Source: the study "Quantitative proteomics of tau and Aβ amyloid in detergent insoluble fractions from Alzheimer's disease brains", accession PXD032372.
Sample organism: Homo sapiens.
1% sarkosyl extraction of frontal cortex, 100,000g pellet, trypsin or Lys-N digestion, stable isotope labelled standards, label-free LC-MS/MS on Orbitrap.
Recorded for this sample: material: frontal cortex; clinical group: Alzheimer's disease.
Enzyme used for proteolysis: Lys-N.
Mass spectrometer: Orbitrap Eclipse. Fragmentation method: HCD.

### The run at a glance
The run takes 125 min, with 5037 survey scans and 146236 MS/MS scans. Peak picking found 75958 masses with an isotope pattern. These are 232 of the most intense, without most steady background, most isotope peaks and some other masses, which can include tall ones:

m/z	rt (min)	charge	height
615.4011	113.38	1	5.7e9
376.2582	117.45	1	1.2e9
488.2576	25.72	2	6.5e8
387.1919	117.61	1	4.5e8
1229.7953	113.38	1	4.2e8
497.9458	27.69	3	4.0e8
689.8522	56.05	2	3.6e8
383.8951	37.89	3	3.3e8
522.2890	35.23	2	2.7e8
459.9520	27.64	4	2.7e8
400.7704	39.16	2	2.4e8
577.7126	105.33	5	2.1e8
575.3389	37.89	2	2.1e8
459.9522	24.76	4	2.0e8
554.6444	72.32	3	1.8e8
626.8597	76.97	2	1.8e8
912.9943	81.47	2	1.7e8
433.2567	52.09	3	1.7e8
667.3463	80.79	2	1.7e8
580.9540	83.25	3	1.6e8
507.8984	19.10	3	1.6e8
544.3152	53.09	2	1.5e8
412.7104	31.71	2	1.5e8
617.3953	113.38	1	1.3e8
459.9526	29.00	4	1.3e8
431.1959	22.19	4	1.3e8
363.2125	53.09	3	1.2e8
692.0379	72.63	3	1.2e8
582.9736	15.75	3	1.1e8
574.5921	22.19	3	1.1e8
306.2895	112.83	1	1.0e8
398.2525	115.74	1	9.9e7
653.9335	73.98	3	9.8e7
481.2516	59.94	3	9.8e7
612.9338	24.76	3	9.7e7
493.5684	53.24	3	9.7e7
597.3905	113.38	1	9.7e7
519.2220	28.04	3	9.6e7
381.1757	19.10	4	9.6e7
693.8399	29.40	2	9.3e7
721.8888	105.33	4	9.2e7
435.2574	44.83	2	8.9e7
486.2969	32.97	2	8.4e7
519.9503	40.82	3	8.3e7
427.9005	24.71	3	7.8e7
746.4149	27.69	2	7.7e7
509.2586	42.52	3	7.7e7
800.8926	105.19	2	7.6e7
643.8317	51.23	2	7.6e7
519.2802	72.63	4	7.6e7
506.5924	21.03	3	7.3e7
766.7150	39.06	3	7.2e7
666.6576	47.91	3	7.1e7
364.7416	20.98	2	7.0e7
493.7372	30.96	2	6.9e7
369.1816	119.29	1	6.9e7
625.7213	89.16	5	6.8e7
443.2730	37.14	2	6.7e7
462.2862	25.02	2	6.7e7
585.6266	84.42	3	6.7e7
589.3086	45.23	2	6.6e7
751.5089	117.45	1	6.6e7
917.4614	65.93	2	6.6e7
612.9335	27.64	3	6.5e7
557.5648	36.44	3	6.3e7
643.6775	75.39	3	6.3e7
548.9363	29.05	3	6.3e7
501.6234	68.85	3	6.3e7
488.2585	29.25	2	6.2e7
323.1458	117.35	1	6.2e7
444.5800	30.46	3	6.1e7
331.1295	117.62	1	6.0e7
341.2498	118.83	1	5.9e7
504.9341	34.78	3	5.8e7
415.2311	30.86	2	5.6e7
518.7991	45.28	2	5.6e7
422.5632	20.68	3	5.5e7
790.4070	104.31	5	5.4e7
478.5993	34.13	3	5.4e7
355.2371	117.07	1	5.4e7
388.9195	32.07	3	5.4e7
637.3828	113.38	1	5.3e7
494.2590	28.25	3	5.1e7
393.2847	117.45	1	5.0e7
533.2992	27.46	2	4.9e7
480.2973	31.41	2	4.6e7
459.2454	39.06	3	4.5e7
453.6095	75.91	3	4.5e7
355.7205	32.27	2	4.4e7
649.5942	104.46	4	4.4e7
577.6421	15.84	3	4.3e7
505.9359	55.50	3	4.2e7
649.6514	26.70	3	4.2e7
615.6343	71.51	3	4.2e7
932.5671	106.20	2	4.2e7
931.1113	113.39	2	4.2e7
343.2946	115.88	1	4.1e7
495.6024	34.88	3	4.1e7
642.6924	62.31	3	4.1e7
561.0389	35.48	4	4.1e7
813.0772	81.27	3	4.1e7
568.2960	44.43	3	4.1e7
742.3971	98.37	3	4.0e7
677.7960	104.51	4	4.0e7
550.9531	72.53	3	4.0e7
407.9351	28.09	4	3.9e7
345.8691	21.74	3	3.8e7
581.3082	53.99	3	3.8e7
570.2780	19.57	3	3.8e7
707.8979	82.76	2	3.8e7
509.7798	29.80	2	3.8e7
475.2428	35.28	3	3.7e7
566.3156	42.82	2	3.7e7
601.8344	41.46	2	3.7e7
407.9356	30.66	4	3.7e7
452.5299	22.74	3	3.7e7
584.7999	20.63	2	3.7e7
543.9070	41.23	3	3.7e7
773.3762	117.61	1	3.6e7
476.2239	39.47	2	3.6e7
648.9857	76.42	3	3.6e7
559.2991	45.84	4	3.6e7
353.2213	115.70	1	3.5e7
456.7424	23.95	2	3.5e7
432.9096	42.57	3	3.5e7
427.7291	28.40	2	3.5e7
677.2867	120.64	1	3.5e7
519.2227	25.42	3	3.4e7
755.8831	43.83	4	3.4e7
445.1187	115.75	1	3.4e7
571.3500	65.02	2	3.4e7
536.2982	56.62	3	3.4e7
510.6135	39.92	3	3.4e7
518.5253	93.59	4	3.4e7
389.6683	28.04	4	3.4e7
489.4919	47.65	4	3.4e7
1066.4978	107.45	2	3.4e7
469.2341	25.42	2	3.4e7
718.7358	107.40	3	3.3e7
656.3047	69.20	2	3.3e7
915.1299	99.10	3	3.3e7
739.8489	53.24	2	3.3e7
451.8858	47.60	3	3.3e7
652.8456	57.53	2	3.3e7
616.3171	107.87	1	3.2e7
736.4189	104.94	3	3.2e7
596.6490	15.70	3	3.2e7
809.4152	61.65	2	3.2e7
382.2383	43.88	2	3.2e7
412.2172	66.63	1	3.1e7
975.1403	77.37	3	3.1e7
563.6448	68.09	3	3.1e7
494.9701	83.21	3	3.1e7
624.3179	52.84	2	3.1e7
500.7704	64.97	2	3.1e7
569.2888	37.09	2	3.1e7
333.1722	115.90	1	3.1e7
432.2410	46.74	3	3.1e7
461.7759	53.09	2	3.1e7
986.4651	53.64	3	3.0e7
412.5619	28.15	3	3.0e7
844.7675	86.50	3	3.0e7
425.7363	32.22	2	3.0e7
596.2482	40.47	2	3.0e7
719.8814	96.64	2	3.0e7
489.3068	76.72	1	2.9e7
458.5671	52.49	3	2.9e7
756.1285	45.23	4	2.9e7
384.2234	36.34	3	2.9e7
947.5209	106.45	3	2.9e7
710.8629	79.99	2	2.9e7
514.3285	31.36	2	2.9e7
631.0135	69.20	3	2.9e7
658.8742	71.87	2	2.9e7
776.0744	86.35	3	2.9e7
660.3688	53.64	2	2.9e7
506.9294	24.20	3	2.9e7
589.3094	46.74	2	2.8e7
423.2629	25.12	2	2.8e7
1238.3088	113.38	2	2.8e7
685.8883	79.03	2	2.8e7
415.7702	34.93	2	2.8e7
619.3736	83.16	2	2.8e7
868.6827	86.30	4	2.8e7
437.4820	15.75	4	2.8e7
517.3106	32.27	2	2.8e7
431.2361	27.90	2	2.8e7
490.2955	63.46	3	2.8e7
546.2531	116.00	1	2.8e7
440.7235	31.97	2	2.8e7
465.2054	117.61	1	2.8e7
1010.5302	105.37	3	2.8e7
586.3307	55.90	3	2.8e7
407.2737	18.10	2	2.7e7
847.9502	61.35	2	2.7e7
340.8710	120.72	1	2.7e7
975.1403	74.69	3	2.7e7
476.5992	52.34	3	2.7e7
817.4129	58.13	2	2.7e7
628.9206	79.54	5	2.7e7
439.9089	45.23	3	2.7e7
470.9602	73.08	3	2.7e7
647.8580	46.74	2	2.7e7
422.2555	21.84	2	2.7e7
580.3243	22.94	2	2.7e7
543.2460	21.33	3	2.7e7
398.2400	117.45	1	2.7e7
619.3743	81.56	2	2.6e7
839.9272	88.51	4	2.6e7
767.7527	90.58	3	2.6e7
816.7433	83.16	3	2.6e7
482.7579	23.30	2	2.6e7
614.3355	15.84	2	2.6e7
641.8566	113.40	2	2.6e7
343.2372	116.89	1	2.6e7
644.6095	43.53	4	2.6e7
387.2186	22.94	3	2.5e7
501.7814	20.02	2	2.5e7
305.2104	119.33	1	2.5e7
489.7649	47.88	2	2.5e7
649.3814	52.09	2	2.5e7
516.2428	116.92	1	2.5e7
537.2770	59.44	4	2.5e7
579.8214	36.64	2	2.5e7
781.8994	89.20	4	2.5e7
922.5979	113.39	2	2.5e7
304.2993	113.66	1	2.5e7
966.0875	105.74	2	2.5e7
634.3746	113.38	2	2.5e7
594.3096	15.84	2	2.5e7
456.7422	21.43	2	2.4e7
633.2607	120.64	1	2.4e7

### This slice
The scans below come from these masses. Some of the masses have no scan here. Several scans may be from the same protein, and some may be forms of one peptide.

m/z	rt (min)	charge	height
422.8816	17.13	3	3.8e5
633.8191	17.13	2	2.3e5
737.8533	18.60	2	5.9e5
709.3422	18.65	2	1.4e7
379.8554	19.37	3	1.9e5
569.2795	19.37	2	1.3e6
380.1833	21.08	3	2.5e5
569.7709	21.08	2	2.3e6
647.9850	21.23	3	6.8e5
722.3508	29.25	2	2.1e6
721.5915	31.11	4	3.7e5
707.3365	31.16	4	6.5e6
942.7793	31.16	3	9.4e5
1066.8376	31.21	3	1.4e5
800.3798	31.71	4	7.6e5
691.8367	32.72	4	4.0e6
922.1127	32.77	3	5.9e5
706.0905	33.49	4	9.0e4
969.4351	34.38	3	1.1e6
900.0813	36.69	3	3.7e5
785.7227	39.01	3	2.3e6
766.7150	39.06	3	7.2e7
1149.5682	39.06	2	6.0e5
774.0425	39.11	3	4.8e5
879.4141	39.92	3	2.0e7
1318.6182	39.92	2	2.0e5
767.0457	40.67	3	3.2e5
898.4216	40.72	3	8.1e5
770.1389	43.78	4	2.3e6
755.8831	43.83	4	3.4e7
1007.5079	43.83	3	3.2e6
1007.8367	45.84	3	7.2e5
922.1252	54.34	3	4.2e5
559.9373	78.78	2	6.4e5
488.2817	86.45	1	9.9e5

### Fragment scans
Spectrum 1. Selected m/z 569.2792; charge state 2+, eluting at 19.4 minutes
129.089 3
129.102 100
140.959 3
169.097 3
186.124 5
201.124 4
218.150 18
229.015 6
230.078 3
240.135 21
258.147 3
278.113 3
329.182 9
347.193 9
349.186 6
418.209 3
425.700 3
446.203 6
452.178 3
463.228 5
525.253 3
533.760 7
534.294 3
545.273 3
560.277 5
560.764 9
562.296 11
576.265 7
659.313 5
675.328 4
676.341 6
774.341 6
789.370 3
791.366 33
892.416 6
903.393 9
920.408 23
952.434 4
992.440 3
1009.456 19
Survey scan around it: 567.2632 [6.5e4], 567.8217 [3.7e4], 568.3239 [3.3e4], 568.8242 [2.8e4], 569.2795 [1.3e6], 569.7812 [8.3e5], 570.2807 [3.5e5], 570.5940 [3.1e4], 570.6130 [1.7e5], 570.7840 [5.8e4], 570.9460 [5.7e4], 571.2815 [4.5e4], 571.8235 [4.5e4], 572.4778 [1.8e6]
Marked peaks:
218.150 → y2 +KA
347.193 → y3 +E
576.265 → y5 +ND
675.328 → y6 +V
789.370 → y7 +N
952.434 → y8 +Y
1009.456 → y9 +G
186.124 → b2 +KG
349.186 → b3 +Y
463.228 → b4 +N
562.296 → b5 +V
676.341 → b6 +N
791.366 → b7 +D
920.408 → b8 +E
201.124 → y2-17
329.182 → y3-18
992.440 → y9-17
169.097 → b2-17
446.203 → b4-17
545.273 → b5-17
659.313 → b6-17
774.341 → b7-17
892.416 → a8
560.277 → prec-18^2
560.764 → prec-17^2
230.078 → int ND
278.113 → int YN
Peptide candidates:
* KGYNVNDEKA, probability 99%

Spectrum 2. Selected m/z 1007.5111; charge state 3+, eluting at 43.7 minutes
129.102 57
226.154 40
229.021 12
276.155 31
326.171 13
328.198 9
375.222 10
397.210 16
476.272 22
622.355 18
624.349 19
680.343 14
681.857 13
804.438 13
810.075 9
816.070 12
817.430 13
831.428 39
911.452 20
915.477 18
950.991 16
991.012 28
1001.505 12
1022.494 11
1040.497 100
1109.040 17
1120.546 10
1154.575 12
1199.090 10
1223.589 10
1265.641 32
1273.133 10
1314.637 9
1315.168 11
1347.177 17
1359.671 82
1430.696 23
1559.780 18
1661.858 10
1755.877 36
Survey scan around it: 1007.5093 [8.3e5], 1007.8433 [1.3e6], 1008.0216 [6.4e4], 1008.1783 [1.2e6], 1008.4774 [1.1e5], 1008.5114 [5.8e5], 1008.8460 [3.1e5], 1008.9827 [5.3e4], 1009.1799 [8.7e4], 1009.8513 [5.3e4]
Marked peaks:
276.155 → y2 +KE
375.222 → y3 +V
476.272 → y4 +T
804.438 → y7 +QTV
1120.546 → y10 +NSD
1359.671 → y13 +PAA
680.343 → y13^2
1430.696 → y14 +A
1559.780 → y15 +E
1755.877 → y17 +PV
991.012 → y19^2 +PK
1199.090 → y23^2
1347.177 → y27^2
328.198 → b3 +KAQ
624.349 → b7
911.452 → b10 +SAE
1040.497 → b11 +E
1265.641 → b13 +PK
681.857 → b14^2 +P
1661.858 → b17 +VEA
831.428 → b17^2
915.477 → b19^2 +PA
950.991 → b20^2 +A
1109.040 → b23^2 +NSD
1223.589 → b25^2 +QT
1273.133 → b26^2 +V
1022.494 → b11-18
1314.637 → b27-18^2
1001.505 → prec-18^3
226.154 → int PK
326.171 → int PVE
397.210 → int PVEA
622.355 → int PKPVEA
Peptide candidates:
* KAQGPAASAEEPKPVEAPAANSDQTVTVKE, probability 99%

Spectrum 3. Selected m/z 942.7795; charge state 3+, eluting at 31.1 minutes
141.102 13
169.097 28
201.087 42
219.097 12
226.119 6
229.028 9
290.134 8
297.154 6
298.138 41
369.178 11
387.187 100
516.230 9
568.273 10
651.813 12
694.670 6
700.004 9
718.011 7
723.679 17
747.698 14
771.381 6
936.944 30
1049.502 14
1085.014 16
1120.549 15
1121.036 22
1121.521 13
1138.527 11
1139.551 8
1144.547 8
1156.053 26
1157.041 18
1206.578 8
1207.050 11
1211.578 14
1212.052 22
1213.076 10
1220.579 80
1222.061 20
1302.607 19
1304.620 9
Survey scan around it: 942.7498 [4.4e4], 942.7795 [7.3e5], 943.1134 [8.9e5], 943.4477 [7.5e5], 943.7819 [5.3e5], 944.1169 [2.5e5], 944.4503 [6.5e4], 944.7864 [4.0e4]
Marked peaks:
219.097 → y2 +EA
290.134 → y3 +A
387.187 → y4 +P
516.230 → y5 +E
1144.547 → b11
1302.607 → b13 +GT
651.813 → b13^2
936.944 → b18^2
1049.502 → b20^2 +PQ
1085.014 → b21^2 +A
1120.549 → b22^2 +A
1156.053 → b23^2 +A
1220.579 → b24^2 +E
1304.620 → b26^2 +PA
201.087 → y2-18
369.178 → y4-18
1211.578 → b24-18^2
1212.052 → b24-17^2
141.102 → int PA-28
169.097 → int PA
226.119 → int PQ
297.154 → int PQA
298.138 → int AEP
568.273 → int PQAAAE
Peptide candidates:
* KKAEGAATEEEGTPKESEPQAAAEPAEA, probability 90%

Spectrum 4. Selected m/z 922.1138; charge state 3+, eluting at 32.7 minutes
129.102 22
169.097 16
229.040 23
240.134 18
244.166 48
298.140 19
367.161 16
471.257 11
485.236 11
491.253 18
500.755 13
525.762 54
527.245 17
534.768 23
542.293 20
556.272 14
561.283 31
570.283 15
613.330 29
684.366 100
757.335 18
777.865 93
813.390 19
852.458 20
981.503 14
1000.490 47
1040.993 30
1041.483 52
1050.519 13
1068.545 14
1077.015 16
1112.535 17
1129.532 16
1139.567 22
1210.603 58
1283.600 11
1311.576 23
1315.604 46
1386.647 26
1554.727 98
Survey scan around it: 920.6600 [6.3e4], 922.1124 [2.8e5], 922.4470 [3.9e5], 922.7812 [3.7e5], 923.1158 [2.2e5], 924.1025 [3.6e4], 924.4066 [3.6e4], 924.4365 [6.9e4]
Marked peaks:
244.166 → y2 +PK
1000.490 → y9
500.755 → y9^2
1129.532 → y10 +E
1315.604 → y12 +GE
1386.647 → y13 +A
1554.727 → y15 +PA
777.865 → y15^2
813.390 → y16^2 +A
1040.993 → y21^2
471.257 → b5
542.293 → b6 +A
613.330 → b7 +A
684.366 → b8 +A
852.458 → b10 +PA
981.503 → b11 +E
491.253 → b11^2
1068.545 → b12 +S
534.768 → b12^2
1139.567 → b13 +A
570.283 → b13^2
1210.603 → b14 +A
129.102 → y1-18
556.272 → y10-18^2
1050.519 → b12-18
525.762 → b12-18^2
561.283 → b13-18^2
169.097 → int AP
240.134 → int AAP
298.140 → int PAE
527.245 → int PAESAA
Peptide candidates:
* KAAEAAAAPAESAAPAAGEEPSKEEGEPK, probability 99%

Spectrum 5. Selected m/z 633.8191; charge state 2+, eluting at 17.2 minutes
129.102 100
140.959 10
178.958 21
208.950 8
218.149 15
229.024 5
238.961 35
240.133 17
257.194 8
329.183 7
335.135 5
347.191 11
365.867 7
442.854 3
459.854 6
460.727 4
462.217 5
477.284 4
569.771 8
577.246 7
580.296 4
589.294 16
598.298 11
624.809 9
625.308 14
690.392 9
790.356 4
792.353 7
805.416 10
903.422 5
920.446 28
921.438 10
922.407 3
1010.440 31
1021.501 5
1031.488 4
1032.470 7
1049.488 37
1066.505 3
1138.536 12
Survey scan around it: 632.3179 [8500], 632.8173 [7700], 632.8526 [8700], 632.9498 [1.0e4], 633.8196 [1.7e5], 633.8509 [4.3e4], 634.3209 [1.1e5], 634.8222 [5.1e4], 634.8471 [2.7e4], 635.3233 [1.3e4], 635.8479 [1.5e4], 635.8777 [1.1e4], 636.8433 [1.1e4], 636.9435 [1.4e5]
Compared with scan 1, the neutral mass is about 129.08 Da heavier. Shared peaks include scan 1's y2 and y3. Shifted by that mass: that scan's b6 to 805.416 (b7 here), b7 to 920.446 (b8 here), b8 to 1049.488 (b9 here), y9 to 1138.536 (y10 here).
Marked peaks:
218.149 → y2 +KA
347.191 → y3 +E
462.217 → y4 +D
577.246 → y5 +N[Deamidated]
790.356 → y7 +NV
1010.440 → y9 +GY
1138.536 → y10 +K
569.771 → y10^2
257.194 → b2 +KK
477.284 → b4 +GY
690.392 → b6 +NV
805.416 → b7 +N[Deamidated]
920.446 → b8 +D
460.727 → b8^2
1049.488 → b9 +E
589.294 → b10^2 +K
329.183 → y3-18
903.422 → b8-17
1032.470 → b9-17
580.296 → b10-18^2
624.809 → prec-18^2
625.308 → prec-17^2
335.135 → int GYN
Peptide candidates:
* KKGYNVN[Deamidated]DEKA, probability 99%

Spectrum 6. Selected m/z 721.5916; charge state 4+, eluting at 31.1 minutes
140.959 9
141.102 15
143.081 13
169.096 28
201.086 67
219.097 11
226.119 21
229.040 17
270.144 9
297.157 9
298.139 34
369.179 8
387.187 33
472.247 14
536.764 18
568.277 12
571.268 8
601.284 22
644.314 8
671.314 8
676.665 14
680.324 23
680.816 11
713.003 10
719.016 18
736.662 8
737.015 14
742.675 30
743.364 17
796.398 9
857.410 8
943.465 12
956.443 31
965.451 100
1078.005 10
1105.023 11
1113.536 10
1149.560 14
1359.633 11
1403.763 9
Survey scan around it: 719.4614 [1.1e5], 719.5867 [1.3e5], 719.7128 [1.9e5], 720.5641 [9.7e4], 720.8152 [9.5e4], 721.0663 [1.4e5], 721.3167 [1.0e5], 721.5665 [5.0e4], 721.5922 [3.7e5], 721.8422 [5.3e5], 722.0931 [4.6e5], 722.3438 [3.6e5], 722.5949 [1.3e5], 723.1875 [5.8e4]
Marked peaks:
219.097 → y2 +EA
387.187 → y4 +PA
857.410 → y9
472.247 → b9^2
536.764 → b10^2 +E
601.284 → b11^2 +E
1359.633 → b13 +GT
680.324 → b13^2
965.451 → b18^2
1078.005 → b20^2 +PQ
719.016 → b20^3
1113.536 → b21^2 +A
742.675 → b21^3
201.086 → y2-18
369.179 → y4-18
671.314 → b13-18^2
956.443 → b18-18^2
1105.023 → b21-17^2
141.102 → int PA-28
143.081 → int AA
169.096 → int PA
226.119 → int PQ
297.157 → int PQA
298.139 → int AEP
571.268 → int PKESE
Peptide candidates:
* [Carbamidomethyl]-KKAEGAATEEEGTPKESEPQAAAEPAEA, probability 10%
* K[Carbamidomethyl]KAEGAATEEEGTPKESEPQAAAEPAEA, probability 5%
* KK[Carbamidomethyl]AEGAATEEEGTPKESEPQAAAEPAEA, probability 5%
* KKAEGAATE[Carbamidomethyl]EEGTPKESEPQAAAEPAEA, probability 5%
The site of the modification is ambiguous.

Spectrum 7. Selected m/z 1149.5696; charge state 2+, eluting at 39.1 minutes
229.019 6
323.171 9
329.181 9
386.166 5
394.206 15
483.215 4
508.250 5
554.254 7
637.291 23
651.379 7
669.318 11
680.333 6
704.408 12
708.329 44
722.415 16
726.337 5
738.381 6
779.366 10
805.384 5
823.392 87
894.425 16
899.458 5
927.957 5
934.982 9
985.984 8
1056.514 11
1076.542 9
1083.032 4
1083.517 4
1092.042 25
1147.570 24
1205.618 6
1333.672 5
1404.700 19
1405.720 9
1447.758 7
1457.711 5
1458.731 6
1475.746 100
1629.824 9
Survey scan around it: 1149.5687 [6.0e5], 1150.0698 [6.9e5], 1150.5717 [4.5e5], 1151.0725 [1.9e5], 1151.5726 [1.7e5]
Marked peaks:
669.318 → y8
726.337 → y9 +G
823.392 → y10 +P
894.425 → y11 +A
329.181 → b3 +KAE
651.379 → b6 +PPK
722.415 → b7 +A
1205.618 → b11
1333.672 → b12 +Q
1404.700 → b13 +A
1475.746 → b14 +A
738.381 → b14^2
1629.824 → b16 +PG
899.458 → b18^2 +PA
934.982 → b19^2 +A
1056.514 → b22^2 +GGE
1092.042 → b23^2 +A
483.215 → y6-18
554.254 → y7-18
708.329 → y9-18
805.384 → y10-18
927.957 → y20-18^2
704.408 → b7-18
1457.711 → b14-18
1458.731 → b14-17
1083.032 → b23-18^2
1083.517 → b23-17^2
1447.758 → a14
323.171 → int APGP
386.166 → int QEQ
394.206 → int PGPAA
Peptide candidates:
* KAEPPKAPEQEQAAPGPAAGGEAP, probability 99%

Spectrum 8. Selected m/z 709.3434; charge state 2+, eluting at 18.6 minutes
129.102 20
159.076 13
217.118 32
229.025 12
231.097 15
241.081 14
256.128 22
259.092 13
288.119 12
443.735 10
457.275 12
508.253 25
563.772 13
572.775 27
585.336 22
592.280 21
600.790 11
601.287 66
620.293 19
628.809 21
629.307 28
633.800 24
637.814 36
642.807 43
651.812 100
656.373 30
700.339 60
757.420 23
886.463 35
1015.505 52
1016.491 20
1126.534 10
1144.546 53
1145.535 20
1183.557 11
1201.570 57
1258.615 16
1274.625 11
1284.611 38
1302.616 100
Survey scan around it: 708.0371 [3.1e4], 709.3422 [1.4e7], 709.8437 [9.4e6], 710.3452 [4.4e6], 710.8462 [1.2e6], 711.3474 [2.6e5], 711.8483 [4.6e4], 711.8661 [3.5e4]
Compared with scan 3, the neutral mass is about 1408.64 Da lighter. Recurring here: that scan's b11, b13 and b13^2.
Marked peaks:
217.118 → y2 +TP
457.275 → b4
585.336 → b6 +GA
656.373 → b7 +A
757.420 → b8 +T
886.463 → b9 +E
443.735 → b9^2
1015.505 → b10 +E
508.253 → b10^2
1144.546 → b11 +E
572.775 → b11^2
1201.570 → b12 +G
601.287 → b12^2
1302.616 → b13 +T
651.812 → b13^2
256.128 → y3-18
1126.534 → b11-18
563.772 → b11-18^2
1183.557 → b12-18
592.280 → b12-18^2
1284.611 → b13-18
642.807 → b13-18^2
1274.625 → a13
700.339 → prec-18^2
159.076 → int GT
231.097 → int TE
241.081 → int EE-18
259.092 → int EE
288.119 → int EGT
Peptide candidates:
* KKAEGAATEEEGTP, probability 99%

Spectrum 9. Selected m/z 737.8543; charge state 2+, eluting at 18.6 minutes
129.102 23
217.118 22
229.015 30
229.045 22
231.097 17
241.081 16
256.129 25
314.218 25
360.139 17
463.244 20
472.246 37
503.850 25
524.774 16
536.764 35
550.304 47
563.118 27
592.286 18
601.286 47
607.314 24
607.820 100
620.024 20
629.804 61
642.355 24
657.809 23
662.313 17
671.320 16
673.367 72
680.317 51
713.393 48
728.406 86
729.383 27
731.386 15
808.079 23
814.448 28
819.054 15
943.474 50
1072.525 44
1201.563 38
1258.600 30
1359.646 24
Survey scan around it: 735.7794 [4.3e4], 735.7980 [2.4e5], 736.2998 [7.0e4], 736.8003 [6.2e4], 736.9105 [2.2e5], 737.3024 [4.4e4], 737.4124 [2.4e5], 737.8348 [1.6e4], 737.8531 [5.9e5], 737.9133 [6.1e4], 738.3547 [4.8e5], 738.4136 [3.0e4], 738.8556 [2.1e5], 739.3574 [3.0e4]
Marked peaks:
217.118 → y2 +TP
314.218 → b2 +KK[Carbamidomethyl]
642.355 → b6
713.393 → b7 +A
814.448 → b8 +T
943.474 → b9 +E
472.246 → b9^2
1072.525 → b10 +E
536.764 → b10^2
1201.563 → b11 +E
601.286 → b11^2
1258.600 → b12 +G
629.804 → b12^2
1359.646 → b13 +T
680.317 → b13^2
256.129 → y3-18
463.244 → b9-18^2
592.286 → b11-18^2
671.320 → b13-18^2
231.097 → int TE
360.139 → int TEE
Peptide candidates:
* KK[Carbamidomethyl]AEGAATEEEGTP, probability 45%
* [Carbamidomethyl]-KKAEGAATEEEGTP, probability 15%
* KKAE[Carbamidomethyl]GAATEEEGTP, probability 10%
The site of the modification is ambiguous.

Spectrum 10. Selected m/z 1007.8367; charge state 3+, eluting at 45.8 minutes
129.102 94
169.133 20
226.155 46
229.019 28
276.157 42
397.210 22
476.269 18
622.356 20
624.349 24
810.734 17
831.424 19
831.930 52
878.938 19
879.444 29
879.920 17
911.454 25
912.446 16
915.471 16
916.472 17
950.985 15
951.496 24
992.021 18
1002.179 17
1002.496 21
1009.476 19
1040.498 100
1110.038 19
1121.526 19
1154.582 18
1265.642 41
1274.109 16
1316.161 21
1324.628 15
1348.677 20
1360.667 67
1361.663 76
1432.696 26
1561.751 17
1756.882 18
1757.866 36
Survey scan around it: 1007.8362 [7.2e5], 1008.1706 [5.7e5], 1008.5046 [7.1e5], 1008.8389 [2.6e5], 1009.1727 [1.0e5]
Against scan 2, the neutral mass is about 0.98 Da heavier. Recurring here: scan 2's b10, b11, b13, b17^2, b19^2, b20^2, y2 and y4. Shifted by that mass: that scan's y10 to 1121.526, y13 to 1360.667, y17 to 1756.882.
Marked peaks:
276.157 → y2 +KE
476.269 → y4 +TV
1121.526 → y10
1360.667 → y13 +PAA
1756.882 → y17
878.938 → y17^2
624.349 → b7
911.454 → b10 +SAE
1040.498 → b11 +E
1265.642 → b13 +PK
831.424 → b17^2
915.471 → b19^2 +PA
950.985 → b20^2 +A
1002.179 → prec-17^3
397.210 → int PVEA
622.356 → int PKPVEA
879.444 → y17^2 13C
1361.663 → y13 13C
Peptide candidates:
* KAQGPAASAEEPKPVEAPAAN[Deamidated]SDQTVTVKE, probability 55%
* KAQGPAASAEEPKPVEAPAANSDQ[Deamidated]TVTVKE, probability 30%
The site of the modification is ambiguous.

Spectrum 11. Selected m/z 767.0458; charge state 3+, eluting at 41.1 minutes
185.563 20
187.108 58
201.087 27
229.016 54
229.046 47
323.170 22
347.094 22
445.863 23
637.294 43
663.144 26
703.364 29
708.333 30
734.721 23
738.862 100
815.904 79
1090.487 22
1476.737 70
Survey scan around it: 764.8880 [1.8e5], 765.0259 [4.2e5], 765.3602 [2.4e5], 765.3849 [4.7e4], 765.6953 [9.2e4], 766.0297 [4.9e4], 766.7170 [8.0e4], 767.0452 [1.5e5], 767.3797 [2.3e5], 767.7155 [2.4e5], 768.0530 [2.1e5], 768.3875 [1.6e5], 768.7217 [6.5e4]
Marked peaks:
187.108 → y2 +AP
703.364 → b13^2
1476.737 → b14 +A
738.862 → b14^2
815.904 → b16^2 +PG
708.333 → y9-18
201.087 → int AE
323.170 → int APGP
Peptide candidates:
* KAEPPKAPEQEQ[Deamidated]AAPGPAAGGEAP, probability 25%
* KAEPPKAPEQ[Deamidated]EQAAPGPAAGGEAP, probability 25%
The site of the modification is ambiguous.

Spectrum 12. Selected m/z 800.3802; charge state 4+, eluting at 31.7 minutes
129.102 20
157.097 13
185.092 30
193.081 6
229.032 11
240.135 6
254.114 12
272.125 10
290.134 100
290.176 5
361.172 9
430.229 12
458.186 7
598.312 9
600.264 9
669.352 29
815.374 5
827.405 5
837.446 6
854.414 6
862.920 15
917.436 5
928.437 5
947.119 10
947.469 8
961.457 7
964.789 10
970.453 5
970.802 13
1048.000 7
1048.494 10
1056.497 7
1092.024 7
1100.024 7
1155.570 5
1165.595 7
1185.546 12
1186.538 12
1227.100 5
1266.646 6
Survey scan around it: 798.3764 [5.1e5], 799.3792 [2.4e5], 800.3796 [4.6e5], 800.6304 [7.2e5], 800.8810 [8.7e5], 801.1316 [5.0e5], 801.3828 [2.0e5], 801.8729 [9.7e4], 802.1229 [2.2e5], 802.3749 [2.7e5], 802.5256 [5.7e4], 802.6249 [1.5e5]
Marked peaks:
193.081 → y2 +SS
290.134 → y3 +P
361.172 → y4 +A
430.229 → b4
598.312 → b6 +PA
669.352 → b7 +A
837.446 → b9 +PA
1165.595 → b12 +AQE
1266.646 → b13 +T
827.405 → b17^2
862.920 → b18^2 +A
1048.000 → b22^2
1155.570 → b24^2 +SK
970.453 → b31^3
272.125 → y3-18
854.414 → b18-17^2
157.097 → int PS-28
185.092 → int PS
240.135 → int APA
458.186 → int PASDS
1048.494 → b22^2 13C
Peptide candidates:
* KTEAPAAPAAQETKSDGAPASDSKPGSSEAAPSS, probability 90%

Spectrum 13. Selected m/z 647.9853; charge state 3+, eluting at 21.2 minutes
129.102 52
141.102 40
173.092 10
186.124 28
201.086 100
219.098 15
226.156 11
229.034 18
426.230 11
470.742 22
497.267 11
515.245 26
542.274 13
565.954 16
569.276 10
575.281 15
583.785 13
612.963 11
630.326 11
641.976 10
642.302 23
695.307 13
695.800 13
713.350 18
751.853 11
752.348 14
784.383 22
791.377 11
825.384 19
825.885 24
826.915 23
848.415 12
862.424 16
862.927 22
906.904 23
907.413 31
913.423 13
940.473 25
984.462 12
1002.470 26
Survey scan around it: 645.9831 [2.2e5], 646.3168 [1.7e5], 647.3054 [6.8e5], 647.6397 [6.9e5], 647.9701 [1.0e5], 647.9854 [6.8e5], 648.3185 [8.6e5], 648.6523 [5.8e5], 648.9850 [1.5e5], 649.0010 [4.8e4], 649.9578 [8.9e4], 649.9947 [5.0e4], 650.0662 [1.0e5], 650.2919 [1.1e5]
Marked peaks:
219.098 → y2 +EA
1002.470 → y10
907.413 → y17^2
515.245 → b4
940.473 → b8
470.742 → b8^2
583.785 → b10^2 +PE
791.377 → b14^2
826.915 → b15^2 +A
862.424 → b16^2 +A
201.086 → y2-18
984.462 → y10-18
575.281 → b10-17^2
641.976 → prec-18^3
642.302 → prec-17^3
226.156 → int PK
426.230 → int EAPK
862.927 → b16^2 13C
Peptide candidates:
* KE[Carbamidomethyl]EAPKAEPEKTEGAAEA, probability 15%
* KEE[Carbamidomethyl]APKAEPEKTEGAAEA, probability 15%
The site of the modification is ambiguous.

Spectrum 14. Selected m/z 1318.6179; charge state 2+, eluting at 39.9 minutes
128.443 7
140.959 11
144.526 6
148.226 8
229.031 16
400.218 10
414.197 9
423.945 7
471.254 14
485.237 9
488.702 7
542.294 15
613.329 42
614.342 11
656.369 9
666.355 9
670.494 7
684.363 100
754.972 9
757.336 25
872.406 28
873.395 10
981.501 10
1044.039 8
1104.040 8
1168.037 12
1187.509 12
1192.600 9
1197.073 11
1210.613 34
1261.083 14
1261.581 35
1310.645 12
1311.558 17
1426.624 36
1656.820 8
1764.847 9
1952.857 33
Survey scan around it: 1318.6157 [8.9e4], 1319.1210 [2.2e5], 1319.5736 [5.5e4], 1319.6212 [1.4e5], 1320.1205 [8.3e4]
Relative to scan 4, this peptide measures about 128.10 Da lighter. The peaks in common include that scan's b5, b6, b7, b8, b11 and b14. Moved by the same mass: that scan's y9 to 872.406 (y8 here), y12 to 1187.509 (y11 here), y15 to 1426.624 (y14 here).
Marked peaks:
872.406 → y8
1187.509 → y11 +GEE
1426.624 → y14 +PAA
1952.857 → y20
400.218 → b4
471.254 → b5 +A
542.294 → b6 +A
613.329 → b7 +A
684.363 → b8 +A
981.501 → b11 +PAE
1210.613 → b14 +SAA
1764.847 → b20
1168.037 → b25^2
1261.083 → b27^2 +GE
757.336 → y7-18
1311.558 → y13-18
666.355 → b8-18
1192.600 → b14-18
656.369 → a8
1261.581 → b27^2 13C
Peptide candidates:
* KAAEAAAAPAESAAPAAGEEPSKEEGEP, probability 90%

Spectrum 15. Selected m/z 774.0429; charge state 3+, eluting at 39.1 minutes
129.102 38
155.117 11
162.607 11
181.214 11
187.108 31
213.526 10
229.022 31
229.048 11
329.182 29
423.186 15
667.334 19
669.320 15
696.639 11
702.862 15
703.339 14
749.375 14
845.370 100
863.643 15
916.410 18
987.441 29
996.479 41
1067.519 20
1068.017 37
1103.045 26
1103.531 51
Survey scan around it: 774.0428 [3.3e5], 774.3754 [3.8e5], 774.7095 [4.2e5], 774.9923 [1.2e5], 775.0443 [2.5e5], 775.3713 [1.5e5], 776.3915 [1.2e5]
Marked peaks:
187.108 → y2 +AP
845.370 → y10
916.410 → y11 +A
987.441 → y12 +A
996.479 → y21^2
329.182 → b3 +KAE
667.334 → b12^2
702.862 → b13^2 +A
1067.519 → b22^2
1103.045 → b23^2 +A
1068.017 → b22^2 13C
Peptide candidates:
* KAEPPKAPEQEQAAPGPAAGGEAP with a sodium ion in place of a proton (+21.982 Da) (unlocalised), probability 40%

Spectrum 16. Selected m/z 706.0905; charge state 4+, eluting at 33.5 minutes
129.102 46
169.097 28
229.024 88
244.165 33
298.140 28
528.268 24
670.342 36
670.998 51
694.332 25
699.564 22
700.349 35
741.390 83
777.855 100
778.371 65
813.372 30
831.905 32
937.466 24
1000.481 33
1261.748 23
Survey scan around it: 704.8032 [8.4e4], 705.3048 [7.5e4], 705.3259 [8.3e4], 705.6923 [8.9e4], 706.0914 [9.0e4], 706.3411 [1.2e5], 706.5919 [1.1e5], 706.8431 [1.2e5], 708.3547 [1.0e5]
Marked peaks:
244.165 → y2 +PK
1000.481 → y9
777.855 → y15^2
813.372 → y16^2 +A
694.332 → y21^3
528.268 → b5
670.342 → b7 +AA
741.390 → b8 +A
Peptide candidates:
* KAAE[Carbamidomethyl]AAAAPAESAAPAAGEEPSKEEGEPK, probability 20%
* [Carbamidomethyl]-KAAEAAAAPAESAAPAAGEEPSKEEGEPK, probability 10%
* K[Carbamidomethyl]AAEAAAAPAESAAPAAGEEPSKEEGEPK, probability 5%
The site of the modification is ambiguous.

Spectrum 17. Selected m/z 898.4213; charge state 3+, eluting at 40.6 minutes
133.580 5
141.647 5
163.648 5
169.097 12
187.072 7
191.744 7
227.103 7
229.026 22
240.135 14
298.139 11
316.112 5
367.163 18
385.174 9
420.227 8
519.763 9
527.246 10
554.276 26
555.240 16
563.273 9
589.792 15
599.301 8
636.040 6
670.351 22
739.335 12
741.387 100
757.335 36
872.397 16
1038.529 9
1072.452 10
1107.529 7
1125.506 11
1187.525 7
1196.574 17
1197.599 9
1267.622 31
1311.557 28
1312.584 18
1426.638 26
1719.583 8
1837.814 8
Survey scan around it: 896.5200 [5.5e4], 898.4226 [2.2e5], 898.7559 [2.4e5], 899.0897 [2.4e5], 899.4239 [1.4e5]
Marked peaks:
872.397 → y8
1187.525 → y11 +GEE
1426.638 → y14 +PAA
670.351 → b7
741.387 → b8 +A
1038.529 → b11 +PAE
519.763 → b11^2
563.273 → b12^2 +S
1196.574 → b13 +A
1267.622 → b14 +A
227.103 → y2-18
757.335 → y7-18
1311.557 → y13-18
1837.814 → y19-18
240.135 → b2-17
1107.529 → b12-18
554.276 → b12-18^2
589.792 → b13-18^2
169.097 → int AP
187.072 → int GE
298.139 → int PAE
316.112 → int GEE
385.174 → int PAES
527.246 → int PAESAA
555.240 → int PAAGEE
Peptide candidates:
* [Carbamidomethyl]-KAAEAAAAPAESAAPAAGEEPSKEEGEP, probability 35%

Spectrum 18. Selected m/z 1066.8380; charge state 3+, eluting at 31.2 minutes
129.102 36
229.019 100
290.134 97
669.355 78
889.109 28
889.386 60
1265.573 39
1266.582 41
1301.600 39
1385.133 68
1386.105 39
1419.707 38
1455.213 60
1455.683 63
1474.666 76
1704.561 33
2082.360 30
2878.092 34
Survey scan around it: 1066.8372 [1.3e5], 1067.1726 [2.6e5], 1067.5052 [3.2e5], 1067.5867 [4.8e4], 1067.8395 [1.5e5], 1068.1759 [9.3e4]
Marked peaks:
290.134 → y3 +PSS
889.386 → y10
1474.666 → y16
1265.573 → y27^2
1385.133 → y30^2 +PAA
669.355 → b7
Peptide candidates:
* KTEAPAAPAAQETKSDGAPASDSKPGSSEAAPSS, probability 60%

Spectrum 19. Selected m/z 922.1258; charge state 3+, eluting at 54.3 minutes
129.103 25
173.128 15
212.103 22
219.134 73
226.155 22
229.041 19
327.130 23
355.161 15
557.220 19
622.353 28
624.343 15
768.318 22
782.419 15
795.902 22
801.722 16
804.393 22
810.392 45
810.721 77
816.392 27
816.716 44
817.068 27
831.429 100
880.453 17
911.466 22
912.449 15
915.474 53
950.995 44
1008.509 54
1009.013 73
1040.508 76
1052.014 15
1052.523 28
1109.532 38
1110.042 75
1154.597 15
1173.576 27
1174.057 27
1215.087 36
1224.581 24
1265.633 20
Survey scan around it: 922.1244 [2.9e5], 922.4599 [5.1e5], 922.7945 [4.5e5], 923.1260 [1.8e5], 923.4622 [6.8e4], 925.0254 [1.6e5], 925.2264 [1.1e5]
Against scan 2, this peptide measures about 256.16 Da lighter. Recurring here: scan 2's b7, b10, b11, b13, b17^2, b19^2 and b20^2.
Marked peaks:
219.134 → y2 +TV
624.343 → b7
782.419 → b9 +SA
911.466 → b10 +E
1040.508 → b11 +E
1265.633 → b13 +PK
795.902 → b16^2 +PVE
831.429 → b17^2 +A
915.474 → b19^2 +PA
950.995 → b20^2 +A
1008.509 → b21^2 +N[Deamidated]
1052.014 → b22^2 +S
1109.532 → b23^2 +D
1173.576 → b24^2 +Q
1215.087 → b25-18^2
226.155 → int PK
355.161 → int PAAN[Deamidated]
557.220 → int PAAN[Deamidated]SD
622.353 → int PKPVEA
1009.013 → b21^2 13C
1052.523 → b22^2 13C
1110.042 → b23^2 13C
Peptide candidates:
* KAQGPAASAEEPKPVEAPAAN[Deamidated]SDQTVTV, probability 98%

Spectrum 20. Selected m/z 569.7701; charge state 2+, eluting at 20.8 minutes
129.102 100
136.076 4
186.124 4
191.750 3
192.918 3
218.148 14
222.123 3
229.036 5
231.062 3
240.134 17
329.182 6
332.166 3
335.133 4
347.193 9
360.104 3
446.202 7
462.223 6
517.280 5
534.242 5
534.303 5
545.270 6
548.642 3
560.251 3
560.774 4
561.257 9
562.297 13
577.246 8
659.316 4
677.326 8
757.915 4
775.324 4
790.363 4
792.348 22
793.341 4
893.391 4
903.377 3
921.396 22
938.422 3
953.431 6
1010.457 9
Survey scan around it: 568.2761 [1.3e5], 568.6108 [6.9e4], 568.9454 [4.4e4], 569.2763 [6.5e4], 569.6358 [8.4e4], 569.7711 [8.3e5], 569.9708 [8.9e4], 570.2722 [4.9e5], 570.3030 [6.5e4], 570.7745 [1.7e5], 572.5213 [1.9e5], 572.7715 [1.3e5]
Compared with scan 1, this peptide measures about 0.98 Da heavier. Recurring here: scan 1's b2, b5, y2 and y3. Shifted by that mass: that scan's b6 to 677.326, b7 to 792.348, b8 to 921.396, y5 to 577.246, y7 to 790.363.
Marked peaks:
218.148 → y2 +KA
347.193 → y3 +E
462.223 → y4 +D
577.246 → y5 +N[Deamidated]
790.363 → y7 +NV
953.431 → y8 +Y
1010.457 → y9 +G
186.124 → b2 +KG
562.297 → b5 +YNV
677.326 → b6 +N[Deamidated]
792.348 → b7 +D
921.396 → b8 +E
329.182 → y3-18
332.166 → b3-17
446.202 → b4-17
545.270 → b5-17
659.316 → b6-18
775.324 → b7-17
903.377 → b8-18
534.303 → a5
560.774 → prec-18^2
561.257 → prec-17^2
231.062 → int N[Deamidated]D
335.133 → int GYN
360.104 → int N[Deamidated]DE
136.076 → immonium Y
Peptide candidates:
* KGYNVN[Deamidated]DEKA, probability 99%

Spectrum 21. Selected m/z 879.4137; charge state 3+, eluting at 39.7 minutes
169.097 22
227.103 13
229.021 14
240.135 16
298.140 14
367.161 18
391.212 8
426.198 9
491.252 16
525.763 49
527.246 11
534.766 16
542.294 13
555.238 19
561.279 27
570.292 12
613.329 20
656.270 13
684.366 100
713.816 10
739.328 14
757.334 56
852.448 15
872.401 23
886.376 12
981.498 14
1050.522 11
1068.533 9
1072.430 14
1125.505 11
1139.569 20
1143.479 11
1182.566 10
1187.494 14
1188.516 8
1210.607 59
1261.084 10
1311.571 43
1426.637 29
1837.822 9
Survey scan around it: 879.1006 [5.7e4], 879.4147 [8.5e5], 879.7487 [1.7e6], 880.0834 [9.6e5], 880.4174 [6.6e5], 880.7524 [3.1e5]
The same neutral mass as scan 14, at another charge and at about the same time. The peaks in common include scan 14's b7, b8, b11, b14, b27^2, y8, y11 and y14.
Marked peaks:
872.401 → y8
1187.494 → y11 +GEE
1426.637 → y14 +PAA
713.816 → y14^2
542.294 → b6
613.329 → b7 +A
684.366 → b8 +A
391.212 → b9^2 +P
852.448 → b10 +A
981.498 → b11 +E
491.252 → b11^2
1068.533 → b12 +S
534.766 → b12^2
1139.569 → b13 +A
570.292 → b13^2
1210.607 → b14 +A
1261.084 → b27^2
227.103 → y2-18
757.334 → y7-18
1311.571 → y13-18
1837.822 → y19-18
1050.522 → b12-18
525.763 → b12-18^2
561.279 → b13-18^2
169.097 → int AP
240.135 → int AAP
298.140 → int PAE
426.198 → int PAAGE
527.246 → int PAESAA
555.238 → int PAAGEE
Peptide candidates:
* KAAEAAAAPAESAAPAAGEEPSKEEGEP, probability 90%

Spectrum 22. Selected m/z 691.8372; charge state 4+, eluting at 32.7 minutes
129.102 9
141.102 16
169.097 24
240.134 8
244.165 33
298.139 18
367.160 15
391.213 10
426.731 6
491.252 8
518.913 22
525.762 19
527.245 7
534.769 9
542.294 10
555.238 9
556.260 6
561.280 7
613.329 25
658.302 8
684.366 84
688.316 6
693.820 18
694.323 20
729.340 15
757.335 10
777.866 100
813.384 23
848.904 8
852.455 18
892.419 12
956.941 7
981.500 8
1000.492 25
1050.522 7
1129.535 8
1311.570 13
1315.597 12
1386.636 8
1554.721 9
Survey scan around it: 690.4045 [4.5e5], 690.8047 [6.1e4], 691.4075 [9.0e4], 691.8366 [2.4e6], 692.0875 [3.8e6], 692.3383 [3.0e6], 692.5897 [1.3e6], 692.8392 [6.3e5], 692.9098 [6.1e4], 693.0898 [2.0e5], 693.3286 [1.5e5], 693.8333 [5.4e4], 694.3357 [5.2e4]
Same neutral mass as scan 4, in a different charge state and at about the same time. Shared peaks include scan 4's y2, y9, y10, y12, y13, y15, y15^2 and y16^2.
Marked peaks:
244.165 → y2 +PK
688.316 → y6
1000.492 → y9 +PSK
1129.535 → y10 +E
1315.597 → y12 +GE
658.302 → y12^2
1386.636 → y13 +A
693.820 → y13^2
729.340 → y14^2 +A
1554.721 → y15 +P
777.866 → y15^2
518.913 → y15^3
813.384 → y16^2 +A
848.904 → y17^2 +A
892.419 → y18^2 +S
956.941 → y19^2 +E
694.323 → y21^3 +PA
542.294 → b6
613.329 → b7 +A
684.366 → b8 +A
391.213 → b9^2 +P
852.455 → b10 +A
426.731 → b10^2
981.500 → b11 +E
491.252 → b11^2
534.769 → b12^2 +S
129.102 → y1-18
556.260 → y10-18^2
1050.522 → b12-18
525.762 → b12-18^2
561.280 → b13-18^2
141.102 → int AP-28
169.097 → int AP
240.134 → int AAP
298.139 → int PAE
527.245 → int PAESAA
555.238 → int PAAGEE
Peptide candidates:
* KAAEAAAAPAESAAPAAGEEPSKEEGEPK, probability 99%

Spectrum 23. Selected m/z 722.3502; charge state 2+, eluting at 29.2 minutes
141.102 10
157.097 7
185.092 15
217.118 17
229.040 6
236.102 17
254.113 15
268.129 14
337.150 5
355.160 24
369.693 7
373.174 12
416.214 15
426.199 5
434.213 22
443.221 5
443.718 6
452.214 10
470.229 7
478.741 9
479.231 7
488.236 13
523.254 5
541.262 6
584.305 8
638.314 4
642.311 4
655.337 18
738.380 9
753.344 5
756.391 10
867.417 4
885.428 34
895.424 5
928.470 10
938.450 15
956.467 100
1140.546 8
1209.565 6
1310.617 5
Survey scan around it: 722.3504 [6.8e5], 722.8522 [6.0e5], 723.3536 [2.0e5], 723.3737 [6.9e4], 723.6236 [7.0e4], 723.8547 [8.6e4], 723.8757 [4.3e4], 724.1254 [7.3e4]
Marked peaks:
217.118 → y2 +TP
488.236 → y5 +PSS
416.214 → b3 +[Carbamidomethyl]-KET
584.305 → b5 +PA
655.337 → b6 +A
756.391 → b7 +T
885.428 → b8 +E
443.221 → b8^2
956.467 → b9 +A
478.741 → b9^2
1140.546 → b11 +PS
373.174 → y4-18
470.229 → y5-18
541.262 → y6-18
638.314 → b6-17
738.380 → b7-18
369.693 → b7-18^2
867.417 → b8-18
434.213 → b8-18^2
938.450 → b9-18
1209.565 → b12-18
1310.617 → b13-18
928.470 → a9
157.097 → int PS-28
185.092 → int PS
Peptide candidates:
* [Carbamidomethyl]-KETPAATEAPSSTP, probability 25%
* KE[Carbamidomethyl]TPAATEAPSSTP, probability 25%
* K[Carbamidomethyl]ETPAATEAPSSTP, probability 25%
The site of the modification is ambiguous.

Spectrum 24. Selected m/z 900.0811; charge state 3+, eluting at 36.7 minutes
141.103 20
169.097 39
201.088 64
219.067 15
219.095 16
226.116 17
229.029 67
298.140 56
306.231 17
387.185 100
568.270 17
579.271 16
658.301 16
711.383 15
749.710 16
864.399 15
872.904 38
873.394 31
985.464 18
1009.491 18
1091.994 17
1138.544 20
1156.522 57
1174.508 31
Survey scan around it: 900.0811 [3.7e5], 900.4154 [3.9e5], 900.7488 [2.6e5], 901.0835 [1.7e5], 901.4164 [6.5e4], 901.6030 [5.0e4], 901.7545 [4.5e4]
Against scan 3, the neutral mass is about 128.10 Da lighter. The peaks in common include that scan's y2 and y4. Moved by the same mass, divided by the ion's charge: scan 3's b13 to 1174.508 (b12 here), b18^2 to 872.904 (b17^2 here), b20^2 to 985.464 (b19^2 here), b23^2 to 1091.994 (b22^2 here), b24^2 to 1156.522 (b23^2 here).
Marked peaks:
219.095 → y2 +EA
387.185 → y4 +PA
658.301 → y7 +AAE
1174.508 → b12
872.904 → b17^2
985.464 → b19^2 +PQ
1091.994 → b22^2 +AAA
1156.522 → b23^2 +E
201.088 → y2-18
864.399 → b17-17^2
141.103 → int PA-28
169.097 → int PA
226.116 → int PQ
298.140 → int AEP
568.270 → int PQAAAE
Peptide candidates:
* KAEGAATEEEGTPKESEPQAAAEPAEA, probability 90%

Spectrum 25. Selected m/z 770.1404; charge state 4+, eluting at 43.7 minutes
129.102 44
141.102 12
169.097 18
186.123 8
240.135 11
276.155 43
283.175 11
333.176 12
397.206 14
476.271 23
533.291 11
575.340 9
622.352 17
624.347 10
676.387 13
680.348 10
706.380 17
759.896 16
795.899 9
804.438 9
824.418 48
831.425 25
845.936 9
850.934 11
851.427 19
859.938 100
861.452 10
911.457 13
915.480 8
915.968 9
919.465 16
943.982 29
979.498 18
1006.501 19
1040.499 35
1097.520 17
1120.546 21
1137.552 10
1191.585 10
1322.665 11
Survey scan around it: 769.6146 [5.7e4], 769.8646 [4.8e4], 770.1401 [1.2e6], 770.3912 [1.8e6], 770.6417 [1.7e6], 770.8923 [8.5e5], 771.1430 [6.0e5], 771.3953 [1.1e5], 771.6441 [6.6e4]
Marked peaks:
276.155 → y2 +KE
476.271 → y4 +TV
575.340 → y5 +V
676.387 → y6 +T
804.438 → y7 +Q
919.465 → y8 +D
1006.501 → y9 +S
1120.546 → y10 +N
1191.585 → y11 +A
624.347 → b7
911.457 → b10 +SAE
1040.499 → b11 +E
1137.552 → b12 +P
1322.665 → b13 +K[Carbamidomethyl]
759.896 → b15^2 +PV
824.418 → b16^2 +E
859.938 → b17^2 +A
943.982 → b19^2 +PA
979.498 → b20^2 +A
850.934 → b17-18^2
851.427 → b17-17^2
141.102 → int PA-28
169.097 → int PA
240.135 → int PAA
283.175 → int PK[Carbamidomethyl]
397.206 → int PVEA
Peptide candidates:
* KAQGPAASAEEPK[Carbamidomethyl]PVEAPAANSDQTVTVKE, probability 40%
* KAQGPAASAEE[Carbamidomethyl]PKPVEAPAANSDQTVTVKE, probability 30%
The site of the modification is ambiguous.

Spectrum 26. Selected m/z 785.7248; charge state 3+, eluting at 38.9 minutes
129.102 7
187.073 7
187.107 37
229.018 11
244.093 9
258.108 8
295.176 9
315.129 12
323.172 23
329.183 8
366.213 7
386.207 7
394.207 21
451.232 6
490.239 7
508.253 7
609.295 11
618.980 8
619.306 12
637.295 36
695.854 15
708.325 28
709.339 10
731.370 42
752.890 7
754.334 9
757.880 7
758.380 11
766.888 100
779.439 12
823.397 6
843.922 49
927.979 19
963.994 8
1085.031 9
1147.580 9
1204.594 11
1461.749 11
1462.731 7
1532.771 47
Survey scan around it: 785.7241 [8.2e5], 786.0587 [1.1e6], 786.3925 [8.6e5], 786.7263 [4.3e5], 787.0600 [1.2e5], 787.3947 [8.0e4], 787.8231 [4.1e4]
Marked peaks:
187.107 → y2 +AP
823.397 → y10
329.183 → b3 +KAE
779.439 → b7
695.854 → b12^2
1461.749 → b13 +A
731.370 → b13^2
1532.771 → b14 +A
766.888 → b14^2
843.922 → b16^2 +PG
927.979 → b18^2 +PA
1085.031 → b22^2
708.325 → y9-18
757.880 → b14-18^2
758.380 → b14-17^2
187.073 → int GE
244.093 → int GGE
258.108 → int EQ
315.129 → int AGGE
323.172 → int APGP
394.207 → int PGPAA
451.232 → int PGPAAG
Peptide candidates:
* KAEPPK[Carbamidomethyl]APEQEQAAPGPAAGGEAP, probability 20%
* KAE[Carbamidomethyl]PPKAPEQEQAAPGPAAGGEAP, probability 10%
The site of the modification is ambiguous.

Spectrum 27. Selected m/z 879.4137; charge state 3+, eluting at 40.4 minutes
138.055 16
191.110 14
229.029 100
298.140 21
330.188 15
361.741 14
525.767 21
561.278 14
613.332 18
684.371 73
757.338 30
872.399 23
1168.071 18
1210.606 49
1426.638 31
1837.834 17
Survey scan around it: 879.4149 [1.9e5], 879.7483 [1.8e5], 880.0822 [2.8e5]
Same precursor as scan 21. Shared peaks include that scan's b7, b8, b14, y8 and y14.
Marked peaks:
872.399 → y8
1426.638 → y14
613.332 → b7
684.371 → b8 +A
1210.606 → b14
1168.071 → b25^2
757.338 → y7-18
1837.834 → y19-18
525.767 → b12-18^2
561.278 → b13-18^2
298.140 → int PAE
Peptide candidates:
* KAAEAAAAPAESAAPAAGEEPSKEEGEP, probability 60%

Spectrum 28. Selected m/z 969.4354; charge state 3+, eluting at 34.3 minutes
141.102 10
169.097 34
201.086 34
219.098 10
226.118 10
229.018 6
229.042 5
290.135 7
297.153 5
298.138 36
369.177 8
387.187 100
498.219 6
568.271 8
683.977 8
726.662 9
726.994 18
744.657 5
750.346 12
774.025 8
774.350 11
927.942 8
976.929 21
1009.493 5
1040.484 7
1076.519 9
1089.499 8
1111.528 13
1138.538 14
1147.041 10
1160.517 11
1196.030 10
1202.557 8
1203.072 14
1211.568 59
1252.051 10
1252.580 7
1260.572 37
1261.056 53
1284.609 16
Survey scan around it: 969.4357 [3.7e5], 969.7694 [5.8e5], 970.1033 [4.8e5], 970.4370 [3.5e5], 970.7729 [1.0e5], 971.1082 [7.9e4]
Relative to scan 3, this peptide measures about 79.97 Da heavier. Recurring here: that scan's y2, y3 and y4. Moved by the same mass, divided by the ion's charge: scan 3's b18^2 to 976.929, b20^2 to 1089.499, b22^2 to 1160.517, b23^2 to 1196.030, b24^2 to 1260.572.
Marked peaks:
219.098 → y2 +EA
290.135 → y3 +A
387.187 → y4 +P
976.929 → b18^2
1089.499 → b20^2 +PQ
1160.517 → b22^2 +AA
1196.030 → b23^2 +A
1260.572 → b24^2 +E
201.086 → y2-18
369.177 → y4-18
498.219 → y5-18
1284.609 → b13-98
927.942 → b18-98^2
1040.484 → b20-98^2
1111.528 → b22-98^2
1147.041 → b23-98^2
1211.568 → b24-98^2
1252.051 → b24-17^2
141.102 → int PA-28
169.097 → int PA
226.118 → int PQ
297.153 → int PQA
298.138 → int AEP
568.271 → int PQAAAE
Peptide candidates:
* KKAEGAATEEEGT[Phospho]PKESEPQAAAEPAEA, probability 65%
* KKAEGAAT[Phospho]EEEGTPKESEPQAAAEPAEA, probability 15%
The site of the modification is ambiguous.

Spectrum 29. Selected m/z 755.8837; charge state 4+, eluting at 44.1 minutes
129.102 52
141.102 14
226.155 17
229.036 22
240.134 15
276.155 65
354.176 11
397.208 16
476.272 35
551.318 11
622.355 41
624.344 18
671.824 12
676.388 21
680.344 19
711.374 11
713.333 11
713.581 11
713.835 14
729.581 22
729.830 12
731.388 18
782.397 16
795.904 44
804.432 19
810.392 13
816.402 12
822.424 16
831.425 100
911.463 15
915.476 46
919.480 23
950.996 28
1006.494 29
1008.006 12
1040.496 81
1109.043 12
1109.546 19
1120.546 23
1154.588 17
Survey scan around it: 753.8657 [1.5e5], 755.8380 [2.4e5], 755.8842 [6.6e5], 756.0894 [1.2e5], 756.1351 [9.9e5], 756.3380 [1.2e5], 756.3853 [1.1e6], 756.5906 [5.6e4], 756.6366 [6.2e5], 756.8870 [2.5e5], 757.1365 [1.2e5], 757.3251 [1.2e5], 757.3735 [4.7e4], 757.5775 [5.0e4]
Same neutral mass as scan 2, at another charge and at about the same time. The peaks in common include scan 2's b19^2, b20^2, b23^2, y2, y4, y7, y10 and y13^2.
Marked peaks:
276.155 → y2 +KE
476.272 → y4 +TV
676.388 → y6 +TV
804.432 → y7 +Q
919.480 → y8 +D
1006.494 → y9 +S
1120.546 → y10 +N
680.344 → y13^2 +PAA
624.344 → b7
711.374 → b8 +S
911.463 → b10 +AE
1040.496 → b11 +E
731.388 → b15^2
795.904 → b16^2 +E
831.425 → b17^2 +A
915.476 → b19^2 +PA
950.996 → b20^2 +A
1008.006 → b21^2 +N
1109.043 → b23^2 +SD
782.397 → b24^3 +Q
671.824 → y13-17^2
822.424 → b17-18^2
226.155 → int PK
240.134 → int PAA
354.176 → int AQGP
397.208 → int PVEA
551.318 → int PKPVE
622.355 → int PKPVEA
1109.546 → b23^2 13C
Peptide candidates:
* KAQGPAASAEEPKPVEAPAANSDQTVTVKE, probability 99%

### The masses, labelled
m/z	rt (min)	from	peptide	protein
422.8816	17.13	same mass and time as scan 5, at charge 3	KKGYNVN[Deamidated]DEKA	BASP1
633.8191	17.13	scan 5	KKGYNVN[Deamidated]DEKA	BASP1
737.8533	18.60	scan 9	KK[Carbamidomethyl]AEGAATEEEGTP (only a guess)	BASP1, if the peptide is right
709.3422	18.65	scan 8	KKAEGAATEEEGTP	BASP1
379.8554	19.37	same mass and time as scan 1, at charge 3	KGYNVNDEKA	BASP1
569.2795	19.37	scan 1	KGYNVNDEKA	BASP1
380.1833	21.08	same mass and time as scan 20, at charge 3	KGYNVN[Deamidated]DEKA	BASP1
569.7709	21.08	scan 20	KGYNVN[Deamidated]DEKA	BASP1
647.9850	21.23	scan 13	KE[Carbamidomethyl]EAPKAEPEKTEGAAEA (only a guess)	BASP1, if the peptide is right
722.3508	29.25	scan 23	[Carbamidomethyl]-KETPAATEAPSSTP (only a guess)	BASP1, if the peptide is right
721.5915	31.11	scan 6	[Carbamidomethyl]-KKAEGAATEEEGTPKESEPQAAAEPAEA (only a guess)	BASP1, if the peptide is right
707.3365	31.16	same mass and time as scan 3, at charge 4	KKAEGAATEEEGTPKESEPQAAAEPAEA	BASP1
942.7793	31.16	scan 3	KKAEGAATEEEGTPKESEPQAAAEPAEA	BASP1
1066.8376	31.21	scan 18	KTEAPAAPAAQETKSDGAPASDSKPGSSEAAPSS (uncertain)	BASP1, if the peptide is right
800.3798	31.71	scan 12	KTEAPAAPAAQETKSDGAPASDSKPGSSEAAPSS	BASP1
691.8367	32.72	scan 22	KAAEAAAAPAESAAPAAGEEPSKEEGEPK	BASP1
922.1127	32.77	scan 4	KAAEAAAAPAESAAPAAGEEPSKEEGEPK	BASP1
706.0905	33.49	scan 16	KAAE[Carbamidomethyl]AAAAPAESAAPAAGEEPSKEEGEPK (only a guess)	BASP1, if the peptide is right
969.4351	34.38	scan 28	KKAEGAATEEEGT[Phospho]PKESEPQAAAEPAEA (uncertain)	BASP1, if the peptide is right
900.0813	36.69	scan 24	KAEGAATEEEGTPKESEPQAAAEPAEA	BASP1
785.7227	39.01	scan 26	KAEPPK[Carbamidomethyl]APEQEQAAPGPAAGGEAP (only a guess)	BASP1, if the peptide is right
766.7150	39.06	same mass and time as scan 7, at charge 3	KAEPPKAPEQEQAAPGPAAGGEAP	BASP1
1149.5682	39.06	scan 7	KAEPPKAPEQEQAAPGPAAGGEAP	BASP1
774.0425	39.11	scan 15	KAEPPKAPEQEQAAPGPAAGGEAP + a sodium ion in place of a proton (+21.982 Da) (site open) (only a guess)	BASP1, if the peptide is right
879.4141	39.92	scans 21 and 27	KAAEAAAAPAESAAPAAGEEPSKEEGEP	BASP1
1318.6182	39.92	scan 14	KAAEAAAAPAESAAPAAGEEPSKEEGEP	BASP1
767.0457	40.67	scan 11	KAEPPKAPEQEQ[Deamidated]AAPGPAAGGEAP (only a guess)	BASP1, if the peptide is right
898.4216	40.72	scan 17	[Carbamidomethyl]-KAAEAAAAPAESAAPAAGEEPSKEEGEP (only a guess)	BASP1, if the peptide is right
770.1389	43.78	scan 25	KAQGPAASAEEPK[Carbamidomethyl]PVEAPAANSDQTVTVKE (only a guess)	BASP1, if the peptide is right
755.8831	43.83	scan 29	KAQGPAASAEEPKPVEAPAANSDQTVTVKE	BASP1
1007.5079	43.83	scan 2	KAQGPAASAEEPKPVEAPAANSDQTVTVKE	BASP1
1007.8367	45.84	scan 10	KAQGPAASAEEPKPVEAPAAN[Deamidated]SDQTVTVKE (uncertain)	BASP1, if the peptide is right
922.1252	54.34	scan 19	KAQGPAASAEEPKPVEAPAAN[Deamidated]SDQTVTV	BASP1
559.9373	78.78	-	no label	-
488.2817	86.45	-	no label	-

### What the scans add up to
- Scans 1, 2, 3, 4, 5, 7, 8, 12, 14, 19, 20, 21, 22, 24 and 29: 11 peptides of Brain acid soluble protein 1 (BASP1, P80723). These scans cover residues 9-19, 24-51, 97-183 and 198-227 of its 227 residues. Scans 6, 9, 10, 11, 13, 15, 16, 17, 18, 23, 25, 26, 27 and 28 may belong here too.